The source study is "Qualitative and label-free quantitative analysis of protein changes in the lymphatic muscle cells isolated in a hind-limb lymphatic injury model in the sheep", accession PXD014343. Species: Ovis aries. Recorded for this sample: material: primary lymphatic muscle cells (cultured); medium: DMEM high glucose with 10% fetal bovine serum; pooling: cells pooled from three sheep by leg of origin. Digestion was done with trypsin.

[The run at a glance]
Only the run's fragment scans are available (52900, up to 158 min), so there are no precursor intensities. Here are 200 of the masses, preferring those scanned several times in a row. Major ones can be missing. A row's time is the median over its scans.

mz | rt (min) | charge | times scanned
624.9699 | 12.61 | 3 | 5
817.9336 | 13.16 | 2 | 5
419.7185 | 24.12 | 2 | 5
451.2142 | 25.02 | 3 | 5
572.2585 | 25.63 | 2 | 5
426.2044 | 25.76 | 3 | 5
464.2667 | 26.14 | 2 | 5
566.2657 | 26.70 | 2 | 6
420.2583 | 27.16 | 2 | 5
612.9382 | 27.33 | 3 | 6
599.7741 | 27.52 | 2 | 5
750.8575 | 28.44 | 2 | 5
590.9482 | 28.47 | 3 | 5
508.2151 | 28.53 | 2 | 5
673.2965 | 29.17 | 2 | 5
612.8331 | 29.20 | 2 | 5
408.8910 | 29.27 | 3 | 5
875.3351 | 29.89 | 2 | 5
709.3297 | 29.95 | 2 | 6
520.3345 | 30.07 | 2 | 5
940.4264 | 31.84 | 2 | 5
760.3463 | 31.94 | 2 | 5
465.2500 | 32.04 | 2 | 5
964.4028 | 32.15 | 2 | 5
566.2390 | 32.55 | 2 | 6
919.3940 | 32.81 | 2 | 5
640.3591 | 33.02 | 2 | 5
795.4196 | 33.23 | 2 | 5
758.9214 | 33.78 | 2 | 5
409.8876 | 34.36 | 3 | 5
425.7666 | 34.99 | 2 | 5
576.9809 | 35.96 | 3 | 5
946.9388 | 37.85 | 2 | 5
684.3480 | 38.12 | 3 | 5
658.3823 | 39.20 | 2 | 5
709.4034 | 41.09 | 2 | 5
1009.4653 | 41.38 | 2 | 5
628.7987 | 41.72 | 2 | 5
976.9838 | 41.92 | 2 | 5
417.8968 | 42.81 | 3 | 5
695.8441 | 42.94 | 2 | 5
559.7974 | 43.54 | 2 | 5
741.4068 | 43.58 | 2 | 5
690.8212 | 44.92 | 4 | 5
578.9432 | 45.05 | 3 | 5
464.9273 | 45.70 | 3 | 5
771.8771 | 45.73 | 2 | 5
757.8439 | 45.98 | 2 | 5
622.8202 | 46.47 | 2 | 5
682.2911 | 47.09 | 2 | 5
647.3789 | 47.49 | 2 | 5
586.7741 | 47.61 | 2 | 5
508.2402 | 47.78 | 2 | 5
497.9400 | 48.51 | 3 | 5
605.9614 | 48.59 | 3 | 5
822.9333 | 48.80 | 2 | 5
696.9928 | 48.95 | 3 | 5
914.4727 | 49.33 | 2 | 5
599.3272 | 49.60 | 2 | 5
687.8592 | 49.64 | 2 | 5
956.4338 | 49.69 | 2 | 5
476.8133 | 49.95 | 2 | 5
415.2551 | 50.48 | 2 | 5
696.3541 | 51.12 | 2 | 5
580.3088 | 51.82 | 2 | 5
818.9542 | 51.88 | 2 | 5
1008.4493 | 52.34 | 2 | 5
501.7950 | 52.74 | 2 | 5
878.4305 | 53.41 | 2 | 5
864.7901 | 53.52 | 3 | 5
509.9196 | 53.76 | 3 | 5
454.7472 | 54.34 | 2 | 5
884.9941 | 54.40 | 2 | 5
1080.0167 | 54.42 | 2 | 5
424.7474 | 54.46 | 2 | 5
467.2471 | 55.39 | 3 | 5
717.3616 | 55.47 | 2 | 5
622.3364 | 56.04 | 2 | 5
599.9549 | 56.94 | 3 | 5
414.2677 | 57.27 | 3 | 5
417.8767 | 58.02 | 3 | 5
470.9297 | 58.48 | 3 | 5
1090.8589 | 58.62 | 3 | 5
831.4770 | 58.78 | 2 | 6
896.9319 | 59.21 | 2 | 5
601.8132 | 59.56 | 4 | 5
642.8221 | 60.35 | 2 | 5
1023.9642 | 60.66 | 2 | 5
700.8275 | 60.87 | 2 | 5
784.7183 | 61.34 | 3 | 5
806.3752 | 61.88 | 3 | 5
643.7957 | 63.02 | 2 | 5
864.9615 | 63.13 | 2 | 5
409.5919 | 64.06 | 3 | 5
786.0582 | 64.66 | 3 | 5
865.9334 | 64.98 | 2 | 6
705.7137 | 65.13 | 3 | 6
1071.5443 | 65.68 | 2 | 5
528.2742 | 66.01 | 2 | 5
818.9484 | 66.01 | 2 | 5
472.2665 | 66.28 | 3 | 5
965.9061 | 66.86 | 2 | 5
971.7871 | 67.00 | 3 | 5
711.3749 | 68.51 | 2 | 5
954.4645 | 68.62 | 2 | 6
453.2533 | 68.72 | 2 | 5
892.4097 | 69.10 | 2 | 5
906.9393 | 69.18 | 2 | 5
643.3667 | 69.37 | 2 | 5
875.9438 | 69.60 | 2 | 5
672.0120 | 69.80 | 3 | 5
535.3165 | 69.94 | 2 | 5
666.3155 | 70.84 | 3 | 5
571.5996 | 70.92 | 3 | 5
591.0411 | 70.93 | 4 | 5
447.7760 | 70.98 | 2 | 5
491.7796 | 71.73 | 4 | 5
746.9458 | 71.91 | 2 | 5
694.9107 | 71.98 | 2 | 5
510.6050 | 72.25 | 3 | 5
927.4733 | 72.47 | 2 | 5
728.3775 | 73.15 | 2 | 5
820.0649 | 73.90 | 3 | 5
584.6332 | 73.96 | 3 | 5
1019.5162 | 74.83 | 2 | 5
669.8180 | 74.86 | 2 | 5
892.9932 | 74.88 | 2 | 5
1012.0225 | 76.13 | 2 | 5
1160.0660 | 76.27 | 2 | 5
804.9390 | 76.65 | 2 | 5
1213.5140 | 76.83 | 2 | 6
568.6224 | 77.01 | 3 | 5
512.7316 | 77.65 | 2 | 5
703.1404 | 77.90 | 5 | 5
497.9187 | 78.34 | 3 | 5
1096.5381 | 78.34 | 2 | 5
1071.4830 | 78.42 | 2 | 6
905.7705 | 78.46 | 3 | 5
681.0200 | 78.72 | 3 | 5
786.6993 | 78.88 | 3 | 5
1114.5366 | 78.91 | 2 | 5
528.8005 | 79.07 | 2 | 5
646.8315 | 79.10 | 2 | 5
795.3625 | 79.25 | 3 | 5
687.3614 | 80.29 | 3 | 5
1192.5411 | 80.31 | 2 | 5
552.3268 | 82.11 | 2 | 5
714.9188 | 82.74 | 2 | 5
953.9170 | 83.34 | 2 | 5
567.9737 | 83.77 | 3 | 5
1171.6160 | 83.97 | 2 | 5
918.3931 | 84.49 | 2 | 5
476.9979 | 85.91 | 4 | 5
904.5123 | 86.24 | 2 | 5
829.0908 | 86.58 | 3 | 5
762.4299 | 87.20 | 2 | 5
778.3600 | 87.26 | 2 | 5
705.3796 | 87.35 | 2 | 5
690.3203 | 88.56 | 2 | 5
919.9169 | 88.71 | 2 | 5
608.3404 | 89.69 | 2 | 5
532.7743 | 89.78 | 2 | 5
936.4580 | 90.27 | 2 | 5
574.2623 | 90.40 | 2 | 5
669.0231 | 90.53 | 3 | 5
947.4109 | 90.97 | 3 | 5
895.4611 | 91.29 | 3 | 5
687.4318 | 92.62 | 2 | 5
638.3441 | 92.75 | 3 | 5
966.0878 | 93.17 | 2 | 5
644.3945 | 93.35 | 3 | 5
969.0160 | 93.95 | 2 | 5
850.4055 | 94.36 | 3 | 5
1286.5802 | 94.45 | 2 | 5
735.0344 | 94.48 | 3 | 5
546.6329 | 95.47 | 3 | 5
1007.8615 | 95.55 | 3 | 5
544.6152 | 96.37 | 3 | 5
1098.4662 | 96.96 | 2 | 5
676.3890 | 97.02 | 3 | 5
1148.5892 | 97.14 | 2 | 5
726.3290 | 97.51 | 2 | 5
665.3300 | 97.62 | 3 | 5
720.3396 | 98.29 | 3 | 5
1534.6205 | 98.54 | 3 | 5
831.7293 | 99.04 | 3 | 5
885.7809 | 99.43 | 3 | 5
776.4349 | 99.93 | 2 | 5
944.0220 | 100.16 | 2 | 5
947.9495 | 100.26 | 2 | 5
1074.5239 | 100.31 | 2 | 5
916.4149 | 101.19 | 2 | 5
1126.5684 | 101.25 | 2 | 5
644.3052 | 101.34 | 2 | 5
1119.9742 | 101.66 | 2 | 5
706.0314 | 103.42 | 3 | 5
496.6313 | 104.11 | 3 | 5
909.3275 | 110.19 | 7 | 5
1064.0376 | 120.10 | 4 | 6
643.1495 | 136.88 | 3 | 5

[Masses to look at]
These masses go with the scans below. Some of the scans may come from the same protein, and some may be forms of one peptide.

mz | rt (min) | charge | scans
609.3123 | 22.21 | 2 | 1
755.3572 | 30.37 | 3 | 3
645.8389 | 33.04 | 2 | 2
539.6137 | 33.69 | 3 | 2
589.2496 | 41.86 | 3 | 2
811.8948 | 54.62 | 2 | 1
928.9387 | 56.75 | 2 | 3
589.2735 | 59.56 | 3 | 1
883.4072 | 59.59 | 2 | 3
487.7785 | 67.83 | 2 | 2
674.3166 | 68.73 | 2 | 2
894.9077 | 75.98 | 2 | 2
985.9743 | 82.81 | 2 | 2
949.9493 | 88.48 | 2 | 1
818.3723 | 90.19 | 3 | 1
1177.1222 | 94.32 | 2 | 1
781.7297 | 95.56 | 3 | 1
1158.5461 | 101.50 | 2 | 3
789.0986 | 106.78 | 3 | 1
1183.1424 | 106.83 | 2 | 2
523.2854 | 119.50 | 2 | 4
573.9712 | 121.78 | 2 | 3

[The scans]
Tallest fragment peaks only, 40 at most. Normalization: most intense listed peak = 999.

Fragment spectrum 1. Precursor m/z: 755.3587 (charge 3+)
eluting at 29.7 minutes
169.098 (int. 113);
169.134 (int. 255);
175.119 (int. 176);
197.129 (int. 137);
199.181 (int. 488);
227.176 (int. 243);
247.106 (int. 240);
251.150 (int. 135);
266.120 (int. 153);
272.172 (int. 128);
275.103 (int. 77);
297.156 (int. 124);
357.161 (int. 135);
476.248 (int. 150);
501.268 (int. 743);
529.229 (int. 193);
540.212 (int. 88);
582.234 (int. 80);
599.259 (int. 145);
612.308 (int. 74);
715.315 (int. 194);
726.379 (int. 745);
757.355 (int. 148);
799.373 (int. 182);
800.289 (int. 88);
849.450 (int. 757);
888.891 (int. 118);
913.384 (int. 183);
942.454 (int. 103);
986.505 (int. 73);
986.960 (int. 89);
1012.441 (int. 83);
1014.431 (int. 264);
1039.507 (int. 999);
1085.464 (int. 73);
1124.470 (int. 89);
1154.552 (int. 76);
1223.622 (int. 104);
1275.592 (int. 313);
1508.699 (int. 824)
Fragment assignments: y4 476.248, y7 849.450, y8 986.505, y10 1275.592, y14^2+ 888.891, y16^2+ 986.960
What it could be:
  YKPVC(cam)NQVEC(cam)HPYLNQSK (prob. 90%)
From: NADP-dependent oxidoreductase domain-containing protein (JEQ12_004306, A0A835ZUJ2)

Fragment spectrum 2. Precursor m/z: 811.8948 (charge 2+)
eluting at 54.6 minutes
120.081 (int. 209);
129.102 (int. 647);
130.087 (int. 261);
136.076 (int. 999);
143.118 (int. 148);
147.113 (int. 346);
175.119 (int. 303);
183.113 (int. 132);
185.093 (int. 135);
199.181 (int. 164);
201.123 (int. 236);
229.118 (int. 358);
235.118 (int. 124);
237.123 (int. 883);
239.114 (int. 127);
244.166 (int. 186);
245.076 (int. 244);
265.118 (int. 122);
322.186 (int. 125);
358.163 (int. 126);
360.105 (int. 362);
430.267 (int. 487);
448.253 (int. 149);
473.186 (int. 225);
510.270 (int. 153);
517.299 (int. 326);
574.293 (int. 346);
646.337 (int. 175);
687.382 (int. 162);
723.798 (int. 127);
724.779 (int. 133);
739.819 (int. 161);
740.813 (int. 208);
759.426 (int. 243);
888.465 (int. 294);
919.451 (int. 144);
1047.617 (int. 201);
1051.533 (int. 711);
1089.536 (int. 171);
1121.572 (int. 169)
Fragment assignments: y1 147.113, y4 430.267, y5 517.299, y6 646.337, y7 759.426, y8 888.465, y9 1051.533, b2 229.118, b3 358.163, b4 473.186, y1-H2O 129.102, y1-NH3 130.087, a2 201.123, internal-SP 185.093, internal-DE 245.076, internal-DED 360.105, Imm-Y 136.076
What it could be:
  LDEDVYEIESPSVK (prob. 99%)
From: a variant or close relative of Immunoglobulin superfamily member 3 (JEQ12_000715, A0A836ADK5)

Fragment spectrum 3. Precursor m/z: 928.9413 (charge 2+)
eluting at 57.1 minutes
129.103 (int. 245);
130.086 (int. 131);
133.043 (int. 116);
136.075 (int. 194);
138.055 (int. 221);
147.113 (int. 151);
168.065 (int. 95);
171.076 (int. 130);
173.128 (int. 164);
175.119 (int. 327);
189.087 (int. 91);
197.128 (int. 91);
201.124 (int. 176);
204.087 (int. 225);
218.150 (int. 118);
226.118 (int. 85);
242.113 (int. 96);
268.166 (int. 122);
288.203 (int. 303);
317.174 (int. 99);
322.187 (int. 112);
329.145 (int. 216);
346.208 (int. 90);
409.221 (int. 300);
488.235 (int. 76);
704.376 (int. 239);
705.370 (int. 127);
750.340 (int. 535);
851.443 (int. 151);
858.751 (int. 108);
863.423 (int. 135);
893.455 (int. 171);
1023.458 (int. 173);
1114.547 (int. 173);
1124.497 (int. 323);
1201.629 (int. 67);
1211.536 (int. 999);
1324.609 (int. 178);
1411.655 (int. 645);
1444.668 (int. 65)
Fragment assignments: y1 175.119, y3 409.221, y6 750.340, y7 863.423, y8 1023.458, y9 1124.497, y10 1211.536, y11 1324.609, y12 1411.655, b2 189.087, b2-H2O 171.076, b3-H2O 242.113, b4-H2O 329.145, internal-SL-CO 173.128, internal-SL 201.124, Imm-C(cam) 133.043, Imm-Y 136.075
What it could be:
  TSASVSLSTC(cam)LPEDYAR (prob. 99%)
From: Immunoglobulin superfamily member 3 (JEQ12_000715, A0A836ADK5)

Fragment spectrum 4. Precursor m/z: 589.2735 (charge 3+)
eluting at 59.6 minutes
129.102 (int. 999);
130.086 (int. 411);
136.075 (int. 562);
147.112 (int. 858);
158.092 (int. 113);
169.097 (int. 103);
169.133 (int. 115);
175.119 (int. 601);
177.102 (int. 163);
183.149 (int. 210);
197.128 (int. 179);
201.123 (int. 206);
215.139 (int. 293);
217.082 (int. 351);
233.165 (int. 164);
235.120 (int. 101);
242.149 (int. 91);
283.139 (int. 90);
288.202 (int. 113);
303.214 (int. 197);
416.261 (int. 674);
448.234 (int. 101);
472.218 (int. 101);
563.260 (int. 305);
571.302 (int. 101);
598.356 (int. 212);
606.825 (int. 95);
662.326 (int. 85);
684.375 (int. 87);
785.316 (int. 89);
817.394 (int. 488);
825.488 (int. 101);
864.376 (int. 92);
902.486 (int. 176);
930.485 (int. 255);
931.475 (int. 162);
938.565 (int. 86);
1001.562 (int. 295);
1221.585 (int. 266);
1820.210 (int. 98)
Fragment assignments: y1 175.119, y3 448.234, y4 563.260, y5 662.326, y7 864.376, y10 1221.585, y1-NH3 158.092, a2 217.082
What it could be:
  DEN(deam)GKPIFDSVDLC(cam)R (prob. 80%)
From: NADP-dependent oxidoreductase domain-containing protein (JEQ12_004306, A0A835ZUJ2), if the peptide is right

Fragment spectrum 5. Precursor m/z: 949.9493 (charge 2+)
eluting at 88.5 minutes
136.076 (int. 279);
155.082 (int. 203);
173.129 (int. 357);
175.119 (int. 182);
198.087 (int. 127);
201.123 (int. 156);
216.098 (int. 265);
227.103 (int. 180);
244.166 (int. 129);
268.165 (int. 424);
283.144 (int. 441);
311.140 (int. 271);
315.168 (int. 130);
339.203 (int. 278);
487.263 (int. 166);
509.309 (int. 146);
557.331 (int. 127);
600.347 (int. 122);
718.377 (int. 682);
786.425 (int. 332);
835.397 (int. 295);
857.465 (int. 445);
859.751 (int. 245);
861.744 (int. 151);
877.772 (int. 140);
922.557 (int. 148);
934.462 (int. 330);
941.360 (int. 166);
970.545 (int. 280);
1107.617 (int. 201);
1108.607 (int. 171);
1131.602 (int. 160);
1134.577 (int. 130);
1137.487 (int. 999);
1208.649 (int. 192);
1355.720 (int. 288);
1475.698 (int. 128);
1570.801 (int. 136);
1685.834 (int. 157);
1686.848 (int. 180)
Fragment assignments: y7 941.360, y9 1137.487, y13 1475.698, b2 311.140, a2 283.144, internal-LPG 268.165, internal-PGLA 339.203, Imm-Y 136.076
What it could be:
  FYLPGLAPVNFC(cam)EDEK (prob. 50%)
From: Transmembrane 9 superfamily member (JEQ12_002286, A0A6P3E9H8), if the peptide is right

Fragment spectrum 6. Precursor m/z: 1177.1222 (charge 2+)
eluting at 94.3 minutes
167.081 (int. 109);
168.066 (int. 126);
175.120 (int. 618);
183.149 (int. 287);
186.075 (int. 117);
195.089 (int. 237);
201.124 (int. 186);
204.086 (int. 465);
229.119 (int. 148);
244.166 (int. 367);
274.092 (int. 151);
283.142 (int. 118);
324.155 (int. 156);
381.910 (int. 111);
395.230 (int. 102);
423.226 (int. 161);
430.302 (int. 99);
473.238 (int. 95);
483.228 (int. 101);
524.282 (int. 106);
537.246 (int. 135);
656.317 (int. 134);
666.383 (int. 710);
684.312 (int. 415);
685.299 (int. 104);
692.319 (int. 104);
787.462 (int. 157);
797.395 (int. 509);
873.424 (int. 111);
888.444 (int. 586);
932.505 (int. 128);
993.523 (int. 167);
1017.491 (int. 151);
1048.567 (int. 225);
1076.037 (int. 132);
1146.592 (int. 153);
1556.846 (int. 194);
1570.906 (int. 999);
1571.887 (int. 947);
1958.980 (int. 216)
Fragment assignments: y2 244.166, y6 666.383, b5 537.246, b6 684.312, b7 797.395, b9 993.523, b11-NH3 1146.592, a6 656.317, internal-PPE 324.155, internal-PPEV 423.226
What it could be:
  LNDGHFIPVLGFGTFAPPEVPK selected as M+1 (prob. 90%)
From: NADP-dependent oxidoreductase domain-containing protein (JEQ12_004306, A0A835ZUJ2)

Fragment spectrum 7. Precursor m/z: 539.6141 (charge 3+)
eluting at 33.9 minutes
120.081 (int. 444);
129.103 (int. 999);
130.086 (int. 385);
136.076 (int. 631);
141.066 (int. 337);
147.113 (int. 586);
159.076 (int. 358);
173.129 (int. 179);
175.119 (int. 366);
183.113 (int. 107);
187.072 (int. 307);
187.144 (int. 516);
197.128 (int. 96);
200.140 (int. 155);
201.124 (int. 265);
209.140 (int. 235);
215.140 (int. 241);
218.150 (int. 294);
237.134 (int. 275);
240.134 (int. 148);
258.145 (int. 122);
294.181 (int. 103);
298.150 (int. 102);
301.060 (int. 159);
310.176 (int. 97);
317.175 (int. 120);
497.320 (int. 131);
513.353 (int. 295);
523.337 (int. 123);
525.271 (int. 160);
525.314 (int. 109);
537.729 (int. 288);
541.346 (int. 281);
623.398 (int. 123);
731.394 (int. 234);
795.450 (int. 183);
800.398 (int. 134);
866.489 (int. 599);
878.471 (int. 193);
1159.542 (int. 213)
Fragment assignments: none made
What it could be: no confident match

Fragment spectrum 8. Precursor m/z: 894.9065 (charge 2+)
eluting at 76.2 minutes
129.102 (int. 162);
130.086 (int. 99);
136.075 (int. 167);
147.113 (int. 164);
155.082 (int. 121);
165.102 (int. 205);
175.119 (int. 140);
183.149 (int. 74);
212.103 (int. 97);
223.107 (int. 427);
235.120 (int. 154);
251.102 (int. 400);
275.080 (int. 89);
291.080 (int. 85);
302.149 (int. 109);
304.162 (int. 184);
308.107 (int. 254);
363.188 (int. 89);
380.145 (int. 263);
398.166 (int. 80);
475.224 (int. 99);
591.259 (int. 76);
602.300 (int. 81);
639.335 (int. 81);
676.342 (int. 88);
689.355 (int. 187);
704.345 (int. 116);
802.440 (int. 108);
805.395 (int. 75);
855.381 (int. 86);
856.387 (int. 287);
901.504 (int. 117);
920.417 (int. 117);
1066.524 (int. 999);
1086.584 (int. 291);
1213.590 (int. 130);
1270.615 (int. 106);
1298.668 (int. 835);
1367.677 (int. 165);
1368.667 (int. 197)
Fragment assignments: y1 147.113, y3 363.188, y5 639.335, y7 856.387, y9 1066.524, y10 1213.590, y11 1270.615, y12 1367.677, b2 308.107, y1-H2O 129.102, y1-NH3 130.086, internal-PGF 302.149, internal-PIGC(cam)Y 591.259, internal-PIGC(cam)YI 704.345, Imm-Y 136.075
What it could be:
  FC(cam)NPGFPIGC(cam)YITDK (prob. 99%)
From: Transmembrane 9 superfamily member (JEQ12_002286, A0A6P3E9H8)

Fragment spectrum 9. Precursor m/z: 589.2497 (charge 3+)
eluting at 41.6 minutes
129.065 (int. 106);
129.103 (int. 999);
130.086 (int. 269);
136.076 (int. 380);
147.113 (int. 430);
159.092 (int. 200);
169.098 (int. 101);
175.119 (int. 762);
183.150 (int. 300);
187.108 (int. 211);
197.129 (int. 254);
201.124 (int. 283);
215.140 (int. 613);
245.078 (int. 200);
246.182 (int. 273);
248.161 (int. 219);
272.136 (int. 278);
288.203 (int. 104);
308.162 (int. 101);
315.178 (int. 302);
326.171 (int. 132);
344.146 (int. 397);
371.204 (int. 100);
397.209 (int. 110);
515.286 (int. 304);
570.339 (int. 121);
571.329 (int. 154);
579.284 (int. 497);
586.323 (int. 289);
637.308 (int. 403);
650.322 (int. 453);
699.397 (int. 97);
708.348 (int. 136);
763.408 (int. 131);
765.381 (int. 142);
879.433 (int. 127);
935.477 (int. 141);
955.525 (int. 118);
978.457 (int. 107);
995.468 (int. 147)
Fragment assignments: y1 147.113, b4 515.286, y1-H2O 129.103, y1-NH3 130.086, y2-NH3 187.108, Imm-Y 136.076
What it could be:
  KEEKC(cam)YQC(cam)FEC(cam)GK (prob. 60%)
  FSSC(cam)GGGGGSFGAGGGFGSR (prob. 15%)
From: Uncharacterized protein (LOC114118079, A0AC11E7B5), if the peptide is right

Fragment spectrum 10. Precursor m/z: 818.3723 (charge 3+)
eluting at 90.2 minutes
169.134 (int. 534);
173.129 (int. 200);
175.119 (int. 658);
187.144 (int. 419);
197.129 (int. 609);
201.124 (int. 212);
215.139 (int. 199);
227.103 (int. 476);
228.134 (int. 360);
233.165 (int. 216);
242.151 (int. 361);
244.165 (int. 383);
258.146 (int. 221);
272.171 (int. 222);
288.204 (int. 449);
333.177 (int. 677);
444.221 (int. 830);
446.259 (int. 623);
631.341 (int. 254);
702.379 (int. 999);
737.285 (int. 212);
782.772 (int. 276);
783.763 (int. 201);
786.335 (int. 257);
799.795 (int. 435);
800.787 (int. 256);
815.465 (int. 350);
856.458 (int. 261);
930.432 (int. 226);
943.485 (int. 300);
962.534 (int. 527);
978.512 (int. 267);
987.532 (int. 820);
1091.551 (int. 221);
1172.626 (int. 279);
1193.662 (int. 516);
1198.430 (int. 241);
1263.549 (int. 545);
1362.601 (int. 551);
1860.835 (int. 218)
Fragment assignments: y3 333.177, y4 446.259, y6 631.341, y7 702.379, y8 815.465, y9 962.534, y2-H2O 258.146, b6-H2O 786.335, b9-NH3 1198.430, b11-H2O^2+ 737.285, internal-ALG 242.151
What it could be:
  QC(cam)WSLEHC(cam)NFEFIANALGEK (prob. 90%)
From: CD59 glycoprotein (JEQ12_006443, A0A6P3YM37)

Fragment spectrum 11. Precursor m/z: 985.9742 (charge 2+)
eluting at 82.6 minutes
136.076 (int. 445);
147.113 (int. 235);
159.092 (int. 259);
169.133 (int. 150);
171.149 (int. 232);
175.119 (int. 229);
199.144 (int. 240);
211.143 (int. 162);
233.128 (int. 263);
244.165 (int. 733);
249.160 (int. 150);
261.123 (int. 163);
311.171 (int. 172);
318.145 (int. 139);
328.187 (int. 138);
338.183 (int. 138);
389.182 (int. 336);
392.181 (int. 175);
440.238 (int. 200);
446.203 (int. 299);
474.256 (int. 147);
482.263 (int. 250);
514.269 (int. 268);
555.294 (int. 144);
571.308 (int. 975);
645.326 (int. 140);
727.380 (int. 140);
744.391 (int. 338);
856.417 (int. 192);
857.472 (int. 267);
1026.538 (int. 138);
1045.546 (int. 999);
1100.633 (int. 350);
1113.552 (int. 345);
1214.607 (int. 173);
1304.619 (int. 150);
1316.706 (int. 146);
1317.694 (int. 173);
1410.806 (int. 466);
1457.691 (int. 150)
Fragment assignments: y1 147.113, y6 727.380, y7 856.417, y9 1026.538, y10 1113.552, y11 1214.607, y13 1457.691, b2 199.144, b3 328.187, b4 514.269, a2 171.149, Imm-W 159.092
What it could be:
  VVEWDQTSGLEAFQSFK (prob. 99%)
From: Immunoglobulin superfamily member 3 (JEQ12_000715, A0A836ADK5)

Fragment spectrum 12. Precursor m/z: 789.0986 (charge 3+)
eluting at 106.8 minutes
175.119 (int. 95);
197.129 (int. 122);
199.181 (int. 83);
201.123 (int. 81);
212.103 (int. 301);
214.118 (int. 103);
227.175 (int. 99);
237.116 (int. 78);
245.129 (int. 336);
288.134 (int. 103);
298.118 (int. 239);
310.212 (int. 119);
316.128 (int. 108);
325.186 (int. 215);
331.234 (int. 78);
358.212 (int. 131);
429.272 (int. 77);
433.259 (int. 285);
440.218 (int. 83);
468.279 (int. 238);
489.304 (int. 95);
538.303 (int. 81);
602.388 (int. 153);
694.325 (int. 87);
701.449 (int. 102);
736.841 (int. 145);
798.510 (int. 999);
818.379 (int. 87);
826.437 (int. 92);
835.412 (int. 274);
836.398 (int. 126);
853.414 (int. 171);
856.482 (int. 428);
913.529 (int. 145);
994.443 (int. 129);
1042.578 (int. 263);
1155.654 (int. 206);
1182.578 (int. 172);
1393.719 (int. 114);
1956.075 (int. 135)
Fragment assignments: y3 331.234, y5 489.304, y6 602.388, y7 701.449, y8 798.510, y9 913.529, y10 1042.578, y11 1155.654, b2 316.128, b7 853.414, y2-NH3 201.123, b2-H2O 298.118, b7-H2O 835.412, b7-NH3 836.398, a2 288.134, internal-PV 197.129, internal-LL-CO 199.181, internal-NP 212.103, internal-VN 214.118, internal-LL 227.175, internal-PF 245.129, internal-PVL 310.212, internal-PNL 325.186, internal-LPF 358.212, internal-PVLSA 468.279
What it could be:
  EWVNPNLPFLLEDPVLSAIAK (prob. 99%)
From: NADP-dependent oxidoreductase domain-containing protein (JEQ12_004306, A0A835ZUJ2)

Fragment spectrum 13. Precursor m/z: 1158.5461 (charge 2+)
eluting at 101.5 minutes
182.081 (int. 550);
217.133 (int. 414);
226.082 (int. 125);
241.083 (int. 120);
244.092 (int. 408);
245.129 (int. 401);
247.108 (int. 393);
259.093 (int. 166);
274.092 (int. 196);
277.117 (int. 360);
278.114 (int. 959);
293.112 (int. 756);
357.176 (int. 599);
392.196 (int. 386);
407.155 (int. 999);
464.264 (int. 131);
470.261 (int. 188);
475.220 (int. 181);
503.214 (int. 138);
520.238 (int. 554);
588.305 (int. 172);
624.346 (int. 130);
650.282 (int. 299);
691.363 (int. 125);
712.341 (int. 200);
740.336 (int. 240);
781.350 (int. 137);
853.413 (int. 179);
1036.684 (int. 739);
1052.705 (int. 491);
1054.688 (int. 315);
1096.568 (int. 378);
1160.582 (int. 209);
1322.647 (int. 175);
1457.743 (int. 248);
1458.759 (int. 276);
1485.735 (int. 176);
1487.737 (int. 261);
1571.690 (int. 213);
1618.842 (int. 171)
Fragment assignments: y1 182.081, b2 278.114, b3 407.155, b4 520.238, b10 1096.568, b13 1485.735, y2-H2O 293.112, b4-NH3 503.214, b11-H2O^2+ 588.305, a13 1457.743, internal-NEL 357.176, internal-PFF 392.196, internal-NELL 470.261, internal-PFFEE 650.282, internal-PEYPFF 781.350
What it could be:
  YNELLLGVGHPEYPFFEEY (prob. 90%)
From: NADP-dependent oxidoreductase domain-containing protein (JEQ12_004306, A0A835ZUJ2)

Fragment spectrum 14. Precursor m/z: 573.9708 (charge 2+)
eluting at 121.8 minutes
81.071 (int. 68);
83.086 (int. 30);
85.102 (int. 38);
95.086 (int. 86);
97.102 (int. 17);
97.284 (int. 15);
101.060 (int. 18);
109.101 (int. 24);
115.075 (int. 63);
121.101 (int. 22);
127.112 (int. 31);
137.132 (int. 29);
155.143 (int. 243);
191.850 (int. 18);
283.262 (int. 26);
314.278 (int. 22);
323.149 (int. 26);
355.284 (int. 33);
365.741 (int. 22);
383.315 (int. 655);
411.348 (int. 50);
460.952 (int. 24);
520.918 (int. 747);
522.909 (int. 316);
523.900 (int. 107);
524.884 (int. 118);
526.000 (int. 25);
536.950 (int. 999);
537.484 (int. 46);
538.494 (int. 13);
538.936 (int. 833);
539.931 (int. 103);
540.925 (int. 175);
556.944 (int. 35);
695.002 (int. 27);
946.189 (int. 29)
Fragment assignments: none made
What it could be: unassigned

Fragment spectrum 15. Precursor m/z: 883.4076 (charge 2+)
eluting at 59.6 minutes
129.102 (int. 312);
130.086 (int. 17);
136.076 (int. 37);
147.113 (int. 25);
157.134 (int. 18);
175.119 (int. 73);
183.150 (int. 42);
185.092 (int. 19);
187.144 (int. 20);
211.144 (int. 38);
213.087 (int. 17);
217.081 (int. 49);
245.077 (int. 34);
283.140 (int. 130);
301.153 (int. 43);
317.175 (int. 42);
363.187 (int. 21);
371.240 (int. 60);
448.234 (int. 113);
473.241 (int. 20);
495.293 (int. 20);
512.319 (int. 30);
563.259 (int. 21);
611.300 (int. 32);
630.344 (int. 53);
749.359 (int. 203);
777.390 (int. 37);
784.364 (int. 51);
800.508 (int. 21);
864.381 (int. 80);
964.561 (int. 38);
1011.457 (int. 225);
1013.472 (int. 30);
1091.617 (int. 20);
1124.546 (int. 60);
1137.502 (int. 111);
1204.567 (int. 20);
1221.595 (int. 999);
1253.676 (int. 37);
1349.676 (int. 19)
Fragment assignments: y1 175.119, y3 448.234, y4 563.259, y6 749.359, y7 864.381, y8 1011.457, y9 1124.546, y10 1221.595, y10^2+ 611.300, y11 1349.676, b2 245.077, y10-NH3 1204.567, a2 217.081, internal-PI-CO 183.150, internal-PI 211.144, internal-N(deam)GK 301.153, internal-PIFD 473.241
What it could be:
  DEN(deam)GKPIFDSVDLC(cam)R (prob. 90%)
From: NADP-dependent oxidoreductase domain-containing protein (JEQ12_004306, A0A835ZUJ2)

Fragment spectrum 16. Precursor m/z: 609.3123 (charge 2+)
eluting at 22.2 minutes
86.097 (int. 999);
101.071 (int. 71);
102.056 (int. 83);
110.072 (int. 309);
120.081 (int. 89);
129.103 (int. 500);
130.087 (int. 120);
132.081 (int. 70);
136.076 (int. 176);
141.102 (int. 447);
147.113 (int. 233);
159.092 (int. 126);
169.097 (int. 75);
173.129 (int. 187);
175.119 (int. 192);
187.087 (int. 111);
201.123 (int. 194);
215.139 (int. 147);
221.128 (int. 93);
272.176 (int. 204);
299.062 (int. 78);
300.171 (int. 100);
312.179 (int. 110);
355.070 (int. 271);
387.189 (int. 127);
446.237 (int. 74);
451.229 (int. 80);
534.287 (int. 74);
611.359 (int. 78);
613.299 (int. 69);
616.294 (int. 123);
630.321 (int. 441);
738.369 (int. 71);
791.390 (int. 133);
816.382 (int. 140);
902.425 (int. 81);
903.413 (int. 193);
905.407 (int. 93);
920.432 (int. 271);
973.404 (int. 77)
Fragment assignments: y1 147.113, y5 446.237, y7 630.321, y9 816.382, y10 903.413, b2 201.123, y1-H2O 129.103, y1-NH3 130.087, y7-NH3 613.299, a2 173.129, internal-LSGE 387.189, Imm-L/I 86.097, Imm-E 102.056
What it could be:
  ISLSGEPSGGANK selected as M+1 (prob. 99%)
From: Glycogen phosphorylase, liver form (PYGL, Q5MIB5)

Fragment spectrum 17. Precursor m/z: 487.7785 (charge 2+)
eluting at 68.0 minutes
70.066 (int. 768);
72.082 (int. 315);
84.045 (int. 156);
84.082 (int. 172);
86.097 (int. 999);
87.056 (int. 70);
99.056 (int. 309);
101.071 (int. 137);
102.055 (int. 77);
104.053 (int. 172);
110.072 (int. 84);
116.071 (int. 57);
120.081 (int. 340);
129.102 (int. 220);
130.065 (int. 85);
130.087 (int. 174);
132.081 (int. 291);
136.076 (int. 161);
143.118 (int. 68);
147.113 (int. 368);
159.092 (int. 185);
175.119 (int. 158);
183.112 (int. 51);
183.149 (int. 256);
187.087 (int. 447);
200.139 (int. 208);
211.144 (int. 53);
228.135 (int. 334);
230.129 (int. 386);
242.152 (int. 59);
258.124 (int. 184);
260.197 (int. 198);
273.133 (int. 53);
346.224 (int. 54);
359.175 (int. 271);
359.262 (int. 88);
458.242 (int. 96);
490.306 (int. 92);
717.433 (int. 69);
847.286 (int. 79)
Fragment assignments: y1 147.113, y2 260.197, y3 359.262, y4 490.306, y6 717.433, b2 258.124, y1-H2O 129.102, y1-NH3 130.087, a2 230.129, internal-NIM 359.175, internal-NIMV 458.242, Imm-V 72.082, Imm-K-NH3 84.082, Imm-L/I 86.097, Imm-N 87.056, Imm-M 104.053, Imm-W 159.092
What it could be:
  AWNIMVLK (prob. 85%)
From: Glycogen phosphorylase, liver form (PYGL, Q5MIB5)

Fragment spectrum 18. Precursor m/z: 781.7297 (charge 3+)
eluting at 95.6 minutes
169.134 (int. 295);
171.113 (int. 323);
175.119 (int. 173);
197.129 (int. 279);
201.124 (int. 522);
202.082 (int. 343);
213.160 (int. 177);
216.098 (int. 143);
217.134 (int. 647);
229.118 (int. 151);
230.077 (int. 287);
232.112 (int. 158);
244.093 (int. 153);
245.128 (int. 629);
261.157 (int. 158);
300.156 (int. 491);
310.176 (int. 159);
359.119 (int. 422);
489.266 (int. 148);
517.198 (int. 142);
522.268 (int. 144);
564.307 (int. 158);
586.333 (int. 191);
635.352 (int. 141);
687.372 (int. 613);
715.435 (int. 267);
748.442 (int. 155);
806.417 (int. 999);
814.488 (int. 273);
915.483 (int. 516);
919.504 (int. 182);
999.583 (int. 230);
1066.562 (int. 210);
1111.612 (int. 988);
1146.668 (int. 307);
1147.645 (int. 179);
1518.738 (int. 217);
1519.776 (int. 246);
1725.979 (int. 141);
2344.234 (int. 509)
Fragment assignments: y2 261.157, y4 522.268, y5 635.352, y7 806.417, y8 919.504, y9 1066.562, b2 229.118, b14-H2O 1518.738, a2 201.124, internal-PTT 300.156
What it could be:
  VEGTEPTTSFNLFIGNLNFNK selected as M+1 (prob. 90%)
From: Nucleolin (JEQ12_009941, A0A836AN40)

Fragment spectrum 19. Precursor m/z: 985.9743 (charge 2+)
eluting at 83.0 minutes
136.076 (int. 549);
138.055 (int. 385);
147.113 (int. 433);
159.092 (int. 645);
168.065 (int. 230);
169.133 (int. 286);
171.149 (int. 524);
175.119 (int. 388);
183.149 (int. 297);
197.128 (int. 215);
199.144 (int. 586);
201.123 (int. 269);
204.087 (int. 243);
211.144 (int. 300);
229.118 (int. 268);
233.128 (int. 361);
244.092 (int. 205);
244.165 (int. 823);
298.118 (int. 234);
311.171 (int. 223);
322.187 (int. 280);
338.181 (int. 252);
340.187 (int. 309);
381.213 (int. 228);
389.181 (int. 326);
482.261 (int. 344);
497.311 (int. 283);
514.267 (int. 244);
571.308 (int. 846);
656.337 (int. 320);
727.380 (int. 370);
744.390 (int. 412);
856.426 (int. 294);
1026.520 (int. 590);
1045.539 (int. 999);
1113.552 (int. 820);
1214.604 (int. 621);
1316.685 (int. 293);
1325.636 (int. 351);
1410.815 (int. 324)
The same precursor as scan 11 and at about the same time. The peaks in common include scan 11's b2, b4, y1, y6, y7, y9, y10 and y11.
Fragment assignments: y1 147.113, y3 381.213, y5 656.337, y6 727.380, y7 856.426, y9 1026.520, y10 1113.552, y11 1214.604, b2 199.144, b4 514.267, y12-NH3 1325.636, a2 171.149, Imm-W 159.092
What it could be:
  VVEWDQTSGLEAFQSFK (prob. 99%)
From: Immunoglobulin superfamily member 3 (JEQ12_000715, A0A836ADK5)

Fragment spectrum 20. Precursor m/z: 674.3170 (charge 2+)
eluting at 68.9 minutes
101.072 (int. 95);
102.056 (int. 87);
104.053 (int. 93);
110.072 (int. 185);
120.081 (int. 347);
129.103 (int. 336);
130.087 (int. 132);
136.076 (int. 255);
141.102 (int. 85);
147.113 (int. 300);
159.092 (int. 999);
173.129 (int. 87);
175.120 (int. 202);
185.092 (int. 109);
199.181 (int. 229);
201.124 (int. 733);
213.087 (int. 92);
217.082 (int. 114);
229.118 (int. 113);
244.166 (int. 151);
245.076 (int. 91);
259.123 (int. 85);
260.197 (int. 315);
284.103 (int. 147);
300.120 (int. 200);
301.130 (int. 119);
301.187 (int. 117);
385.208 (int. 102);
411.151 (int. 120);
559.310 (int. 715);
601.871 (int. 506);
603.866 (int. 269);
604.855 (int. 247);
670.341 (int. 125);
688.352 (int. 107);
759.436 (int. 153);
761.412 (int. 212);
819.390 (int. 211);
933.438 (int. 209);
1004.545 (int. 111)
Fragment assignments: y1 147.113, y2 260.197, y5 559.310, y6 688.352, y7 819.390, y8 933.438, b2 229.118, y1-H2O 129.103, y1-NH3 130.087, y6-H2O 670.341, a2 201.124, internal-PS 185.092, internal-PSD 300.120, internal-WN 301.130, Imm-E 102.056, Imm-M 104.053, Imm-W 159.092
What it could be:
  DIWNMEPSDIK (prob. 99%)
From: Glycogen phosphorylase, liver form (PYGL, Q5MIB5)

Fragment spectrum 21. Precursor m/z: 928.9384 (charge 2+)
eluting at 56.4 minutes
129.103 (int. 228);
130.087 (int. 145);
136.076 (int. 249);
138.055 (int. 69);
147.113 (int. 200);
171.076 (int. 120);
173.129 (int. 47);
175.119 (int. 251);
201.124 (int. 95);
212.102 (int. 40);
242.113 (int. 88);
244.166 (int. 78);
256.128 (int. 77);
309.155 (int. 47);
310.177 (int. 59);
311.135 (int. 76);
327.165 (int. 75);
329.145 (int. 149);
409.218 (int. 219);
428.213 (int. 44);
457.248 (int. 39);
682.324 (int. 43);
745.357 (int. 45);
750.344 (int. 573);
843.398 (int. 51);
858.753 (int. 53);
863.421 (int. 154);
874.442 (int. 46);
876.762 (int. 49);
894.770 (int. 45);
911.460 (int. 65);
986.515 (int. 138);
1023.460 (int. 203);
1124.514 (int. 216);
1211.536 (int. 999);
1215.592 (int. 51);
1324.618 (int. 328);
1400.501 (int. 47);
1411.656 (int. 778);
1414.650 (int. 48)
The same precursor as scan 3. The peaks in common include scan 3's y3, y6, y7, y8, y9, y10, y11 and y12.
Fragment assignments: y1 175.119, y3 409.218, y6 750.344, y7 863.421, y8 1023.460, y9 1124.514, y10 1211.536, y11 1324.618, y12 1411.656, b2-H2O 171.076, b3-H2O 242.113, b4-H2O 329.145, b5-H2O 428.213, internal-SL-CO 173.129, internal-SL 201.124, Imm-Y 136.076
What it could be:
  TSASVSLSTC(cam)LPEDYAR (prob. 99%)
From: Immunoglobulin superfamily member 3 (JEQ12_000715, A0A836ADK5)

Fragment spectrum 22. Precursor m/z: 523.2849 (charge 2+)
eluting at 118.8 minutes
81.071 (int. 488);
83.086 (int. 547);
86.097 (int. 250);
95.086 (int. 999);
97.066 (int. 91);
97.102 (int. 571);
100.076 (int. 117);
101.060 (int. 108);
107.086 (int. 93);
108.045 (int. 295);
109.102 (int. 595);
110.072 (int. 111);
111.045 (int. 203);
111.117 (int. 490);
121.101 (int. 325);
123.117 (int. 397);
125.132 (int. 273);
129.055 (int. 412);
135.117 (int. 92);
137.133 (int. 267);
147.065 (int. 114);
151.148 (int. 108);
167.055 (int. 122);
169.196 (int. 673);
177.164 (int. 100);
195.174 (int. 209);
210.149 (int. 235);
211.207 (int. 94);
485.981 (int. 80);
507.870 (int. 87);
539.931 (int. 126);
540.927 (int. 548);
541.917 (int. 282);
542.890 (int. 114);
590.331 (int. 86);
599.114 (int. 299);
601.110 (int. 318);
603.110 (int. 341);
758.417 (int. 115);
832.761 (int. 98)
Fragment assignments: y5 590.331, y7 758.417, Imm-L/I 86.097
What it could be:
  VSTAPQLSSR (prob. 60%)
From: Lengsin (JEQ12_009384, A0A836AFZ2), if the peptide is right

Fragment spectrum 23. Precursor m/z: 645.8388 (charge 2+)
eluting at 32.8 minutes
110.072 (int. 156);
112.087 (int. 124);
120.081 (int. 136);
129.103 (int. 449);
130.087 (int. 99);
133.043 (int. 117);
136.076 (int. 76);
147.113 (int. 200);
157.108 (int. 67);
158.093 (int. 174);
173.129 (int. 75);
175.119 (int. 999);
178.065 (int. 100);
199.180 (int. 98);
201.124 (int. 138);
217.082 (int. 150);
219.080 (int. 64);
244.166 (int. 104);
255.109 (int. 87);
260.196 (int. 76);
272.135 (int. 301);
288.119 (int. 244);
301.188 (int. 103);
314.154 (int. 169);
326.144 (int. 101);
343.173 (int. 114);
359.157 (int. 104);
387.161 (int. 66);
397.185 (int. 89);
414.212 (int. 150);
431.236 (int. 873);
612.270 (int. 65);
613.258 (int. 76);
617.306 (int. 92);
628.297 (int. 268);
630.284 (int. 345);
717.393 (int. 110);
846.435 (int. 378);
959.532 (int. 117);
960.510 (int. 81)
Fragment assignments: y1 175.119, y6 717.393, y7 846.435, y8 959.532, b2 219.080, y1-H2O 157.108, y1-NH3 158.093, b3-H2O 314.154, Imm-R-NH3 112.087
What it could be:
  MSLIEEEGVKR (prob. 99%)
From: Glycogen phosphorylase, liver form (PYGL, Q5MIB5)

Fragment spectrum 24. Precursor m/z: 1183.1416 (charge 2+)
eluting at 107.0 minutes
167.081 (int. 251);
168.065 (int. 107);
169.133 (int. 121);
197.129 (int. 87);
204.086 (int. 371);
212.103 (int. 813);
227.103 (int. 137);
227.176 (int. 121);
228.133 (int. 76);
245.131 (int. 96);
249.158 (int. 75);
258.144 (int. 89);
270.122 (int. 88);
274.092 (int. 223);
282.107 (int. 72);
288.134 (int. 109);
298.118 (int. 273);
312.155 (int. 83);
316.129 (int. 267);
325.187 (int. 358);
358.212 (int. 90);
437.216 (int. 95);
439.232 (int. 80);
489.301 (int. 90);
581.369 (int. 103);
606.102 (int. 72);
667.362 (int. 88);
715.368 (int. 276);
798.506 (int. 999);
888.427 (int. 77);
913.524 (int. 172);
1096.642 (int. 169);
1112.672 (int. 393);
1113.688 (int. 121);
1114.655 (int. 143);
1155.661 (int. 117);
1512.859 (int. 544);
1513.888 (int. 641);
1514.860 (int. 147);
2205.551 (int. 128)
Same neutral mass as scan 12, in a different charge state and at about the same time. The peaks in common include scan 12's b2, y5, y8, y9 and y11.
Fragment assignments: y5 489.301, y8 798.506, y9 913.524, y11 1155.661, y14 1512.859, b2 316.129, b2-H2O 298.118, a2 288.134, internal-DPV 312.155, internal-PNL 325.187, internal-LPF 358.212, internal-NPNL 439.232, internal-PFLLED 715.368
What it could be:
  EWVNPNLPFLLEDPVLSAIAK (prob. 90%)
From: NADP-dependent oxidoreductase domain-containing protein (JEQ12_004306, A0A835ZUJ2)

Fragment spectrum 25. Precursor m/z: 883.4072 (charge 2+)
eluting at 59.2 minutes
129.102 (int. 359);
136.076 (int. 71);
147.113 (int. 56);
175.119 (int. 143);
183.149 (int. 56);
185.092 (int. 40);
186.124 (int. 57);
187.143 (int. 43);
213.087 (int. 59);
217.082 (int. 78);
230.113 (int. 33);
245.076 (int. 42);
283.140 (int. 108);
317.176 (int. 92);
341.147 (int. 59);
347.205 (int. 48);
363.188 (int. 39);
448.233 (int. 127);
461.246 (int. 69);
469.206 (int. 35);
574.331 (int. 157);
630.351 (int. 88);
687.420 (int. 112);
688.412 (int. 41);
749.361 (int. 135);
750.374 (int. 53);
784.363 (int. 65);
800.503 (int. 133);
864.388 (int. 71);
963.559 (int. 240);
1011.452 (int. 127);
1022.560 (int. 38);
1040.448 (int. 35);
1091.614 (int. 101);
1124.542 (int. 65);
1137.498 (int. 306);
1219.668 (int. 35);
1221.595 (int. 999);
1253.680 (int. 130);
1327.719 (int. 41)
The same precursor as scan 15 and at about the same time. Shared peaks include scan 15's b2, y1, y3, y6, y7, y8, y9 and y10.
Fragment assignments: y1 175.119, y3 448.233, y6 749.361, y7 864.388, y8 1011.452, y9 1124.542, y10 1221.595, b2 245.076, a2 217.082
What it could be:
  DEN(deam)GKPIFDSVDLC(cam)R (prob. 90%)
From: NADP-dependent oxidoreductase domain-containing protein (JEQ12_004306, A0A835ZUJ2)

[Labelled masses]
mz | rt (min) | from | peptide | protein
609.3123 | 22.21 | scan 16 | ISLSGEPSGGANK selected as M+1 | PYGL
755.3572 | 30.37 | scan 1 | YKPVC(cam)NQVEC(cam)HPYLNQSK | NADP-dependent oxidoreductase domain-containing protein (A0A835ZUJ2)
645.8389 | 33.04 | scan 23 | MSLIEEEGVKR | PYGL
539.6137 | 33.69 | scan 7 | unknown | -
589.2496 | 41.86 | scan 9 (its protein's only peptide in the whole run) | KEEKC(cam)YQC(cam)FEC(cam)GK (uncertain) | Uncharacterized protein (A0AC11E7B5), if the peptide is right (rests on one peptide)
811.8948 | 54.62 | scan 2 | LDEDVYEIESPSVK | a variant or close relative of Immunoglobulin superfamily member 3 (A0A836ADK5)
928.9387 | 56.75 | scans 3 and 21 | TSASVSLSTC(cam)LPEDYAR | Immunoglobulin superfamily member 3 (A0A836ADK5)
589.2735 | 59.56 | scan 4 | DEN(deam)GKPIFDSVDLC(cam)R (uncertain) | NADP-dependent oxidoreductase domain-containing protein (A0A835ZUJ2), if the peptide is right
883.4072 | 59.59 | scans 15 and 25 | DEN(deam)GKPIFDSVDLC(cam)R | NADP-dependent oxidoreductase domain-containing protein (A0A835ZUJ2)
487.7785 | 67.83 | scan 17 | AWNIMVLK | PYGL
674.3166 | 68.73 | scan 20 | DIWNMEPSDIK | PYGL
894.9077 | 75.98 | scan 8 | FC(cam)NPGFPIGC(cam)YITDK | Transmembrane 9 superfamily member (A0A6P3E9H8)
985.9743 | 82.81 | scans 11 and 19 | VVEWDQTSGLEAFQSFK | Immunoglobulin superfamily member 3 (A0A836ADK5)
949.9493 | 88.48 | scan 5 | FYLPGLAPVNFC(cam)EDEK (only a guess) | Transmembrane 9 superfamily member (A0A6P3E9H8), if the peptide is right
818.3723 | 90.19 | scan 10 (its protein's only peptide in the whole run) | QC(cam)WSLEHC(cam)NFEFIANALGEK | CD59 glycoprotein (A0A6P3YM37) (rests on one peptide)
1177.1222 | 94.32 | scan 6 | LNDGHFIPVLGFGTFAPPEVPK selected as M+1 | NADP-dependent oxidoreductase domain-containing protein (A0A835ZUJ2)
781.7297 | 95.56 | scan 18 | VEGTEPTTSFNLFIGNLNFNK selected as M+1 | Nucleolin (A0A836AN40)
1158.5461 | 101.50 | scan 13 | YNELLLGVGHPEYPFFEEY | NADP-dependent oxidoreductase domain-containing protein (A0A835ZUJ2)
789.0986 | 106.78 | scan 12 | EWVNPNLPFLLEDPVLSAIAK | NADP-dependent oxidoreductase domain-containing protein (A0A835ZUJ2)
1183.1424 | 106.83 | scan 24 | EWVNPNLPFLLEDPVLSAIAK | NADP-dependent oxidoreductase domain-containing protein (A0A835ZUJ2)
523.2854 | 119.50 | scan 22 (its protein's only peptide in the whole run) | VSTAPQLSSR (uncertain) | Lengsin (A0A836AFZ2), if the peptide is right (rests on one peptide)
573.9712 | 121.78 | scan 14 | unknown | -

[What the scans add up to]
- Scans 1, 6, 12, 13, 15, 24 and 25: 5 peptides of NADP-dependent oxidoreductase domain-containing protein (JEQ12_004306, A0A835ZUJ2). These scans cover residues 184-201, 399-420, 521-535, 615-635 and 694-712 of its 712 residues. Scan 4 may belong here too.
- Scans 2, 3, 11, 19 and 21: 3 peptides of Immunoglobulin superfamily member 3 (JEQ12_000715, A0A836ADK5) or of its close relatives.
- Scans 16, 17, 20 and 23: 4 peptides of Glycogen phosphorylase, liver form (PYGL, Q5MIB5). These scans cover residues 429-439, 797-804 and 824-847 of its 851 residues.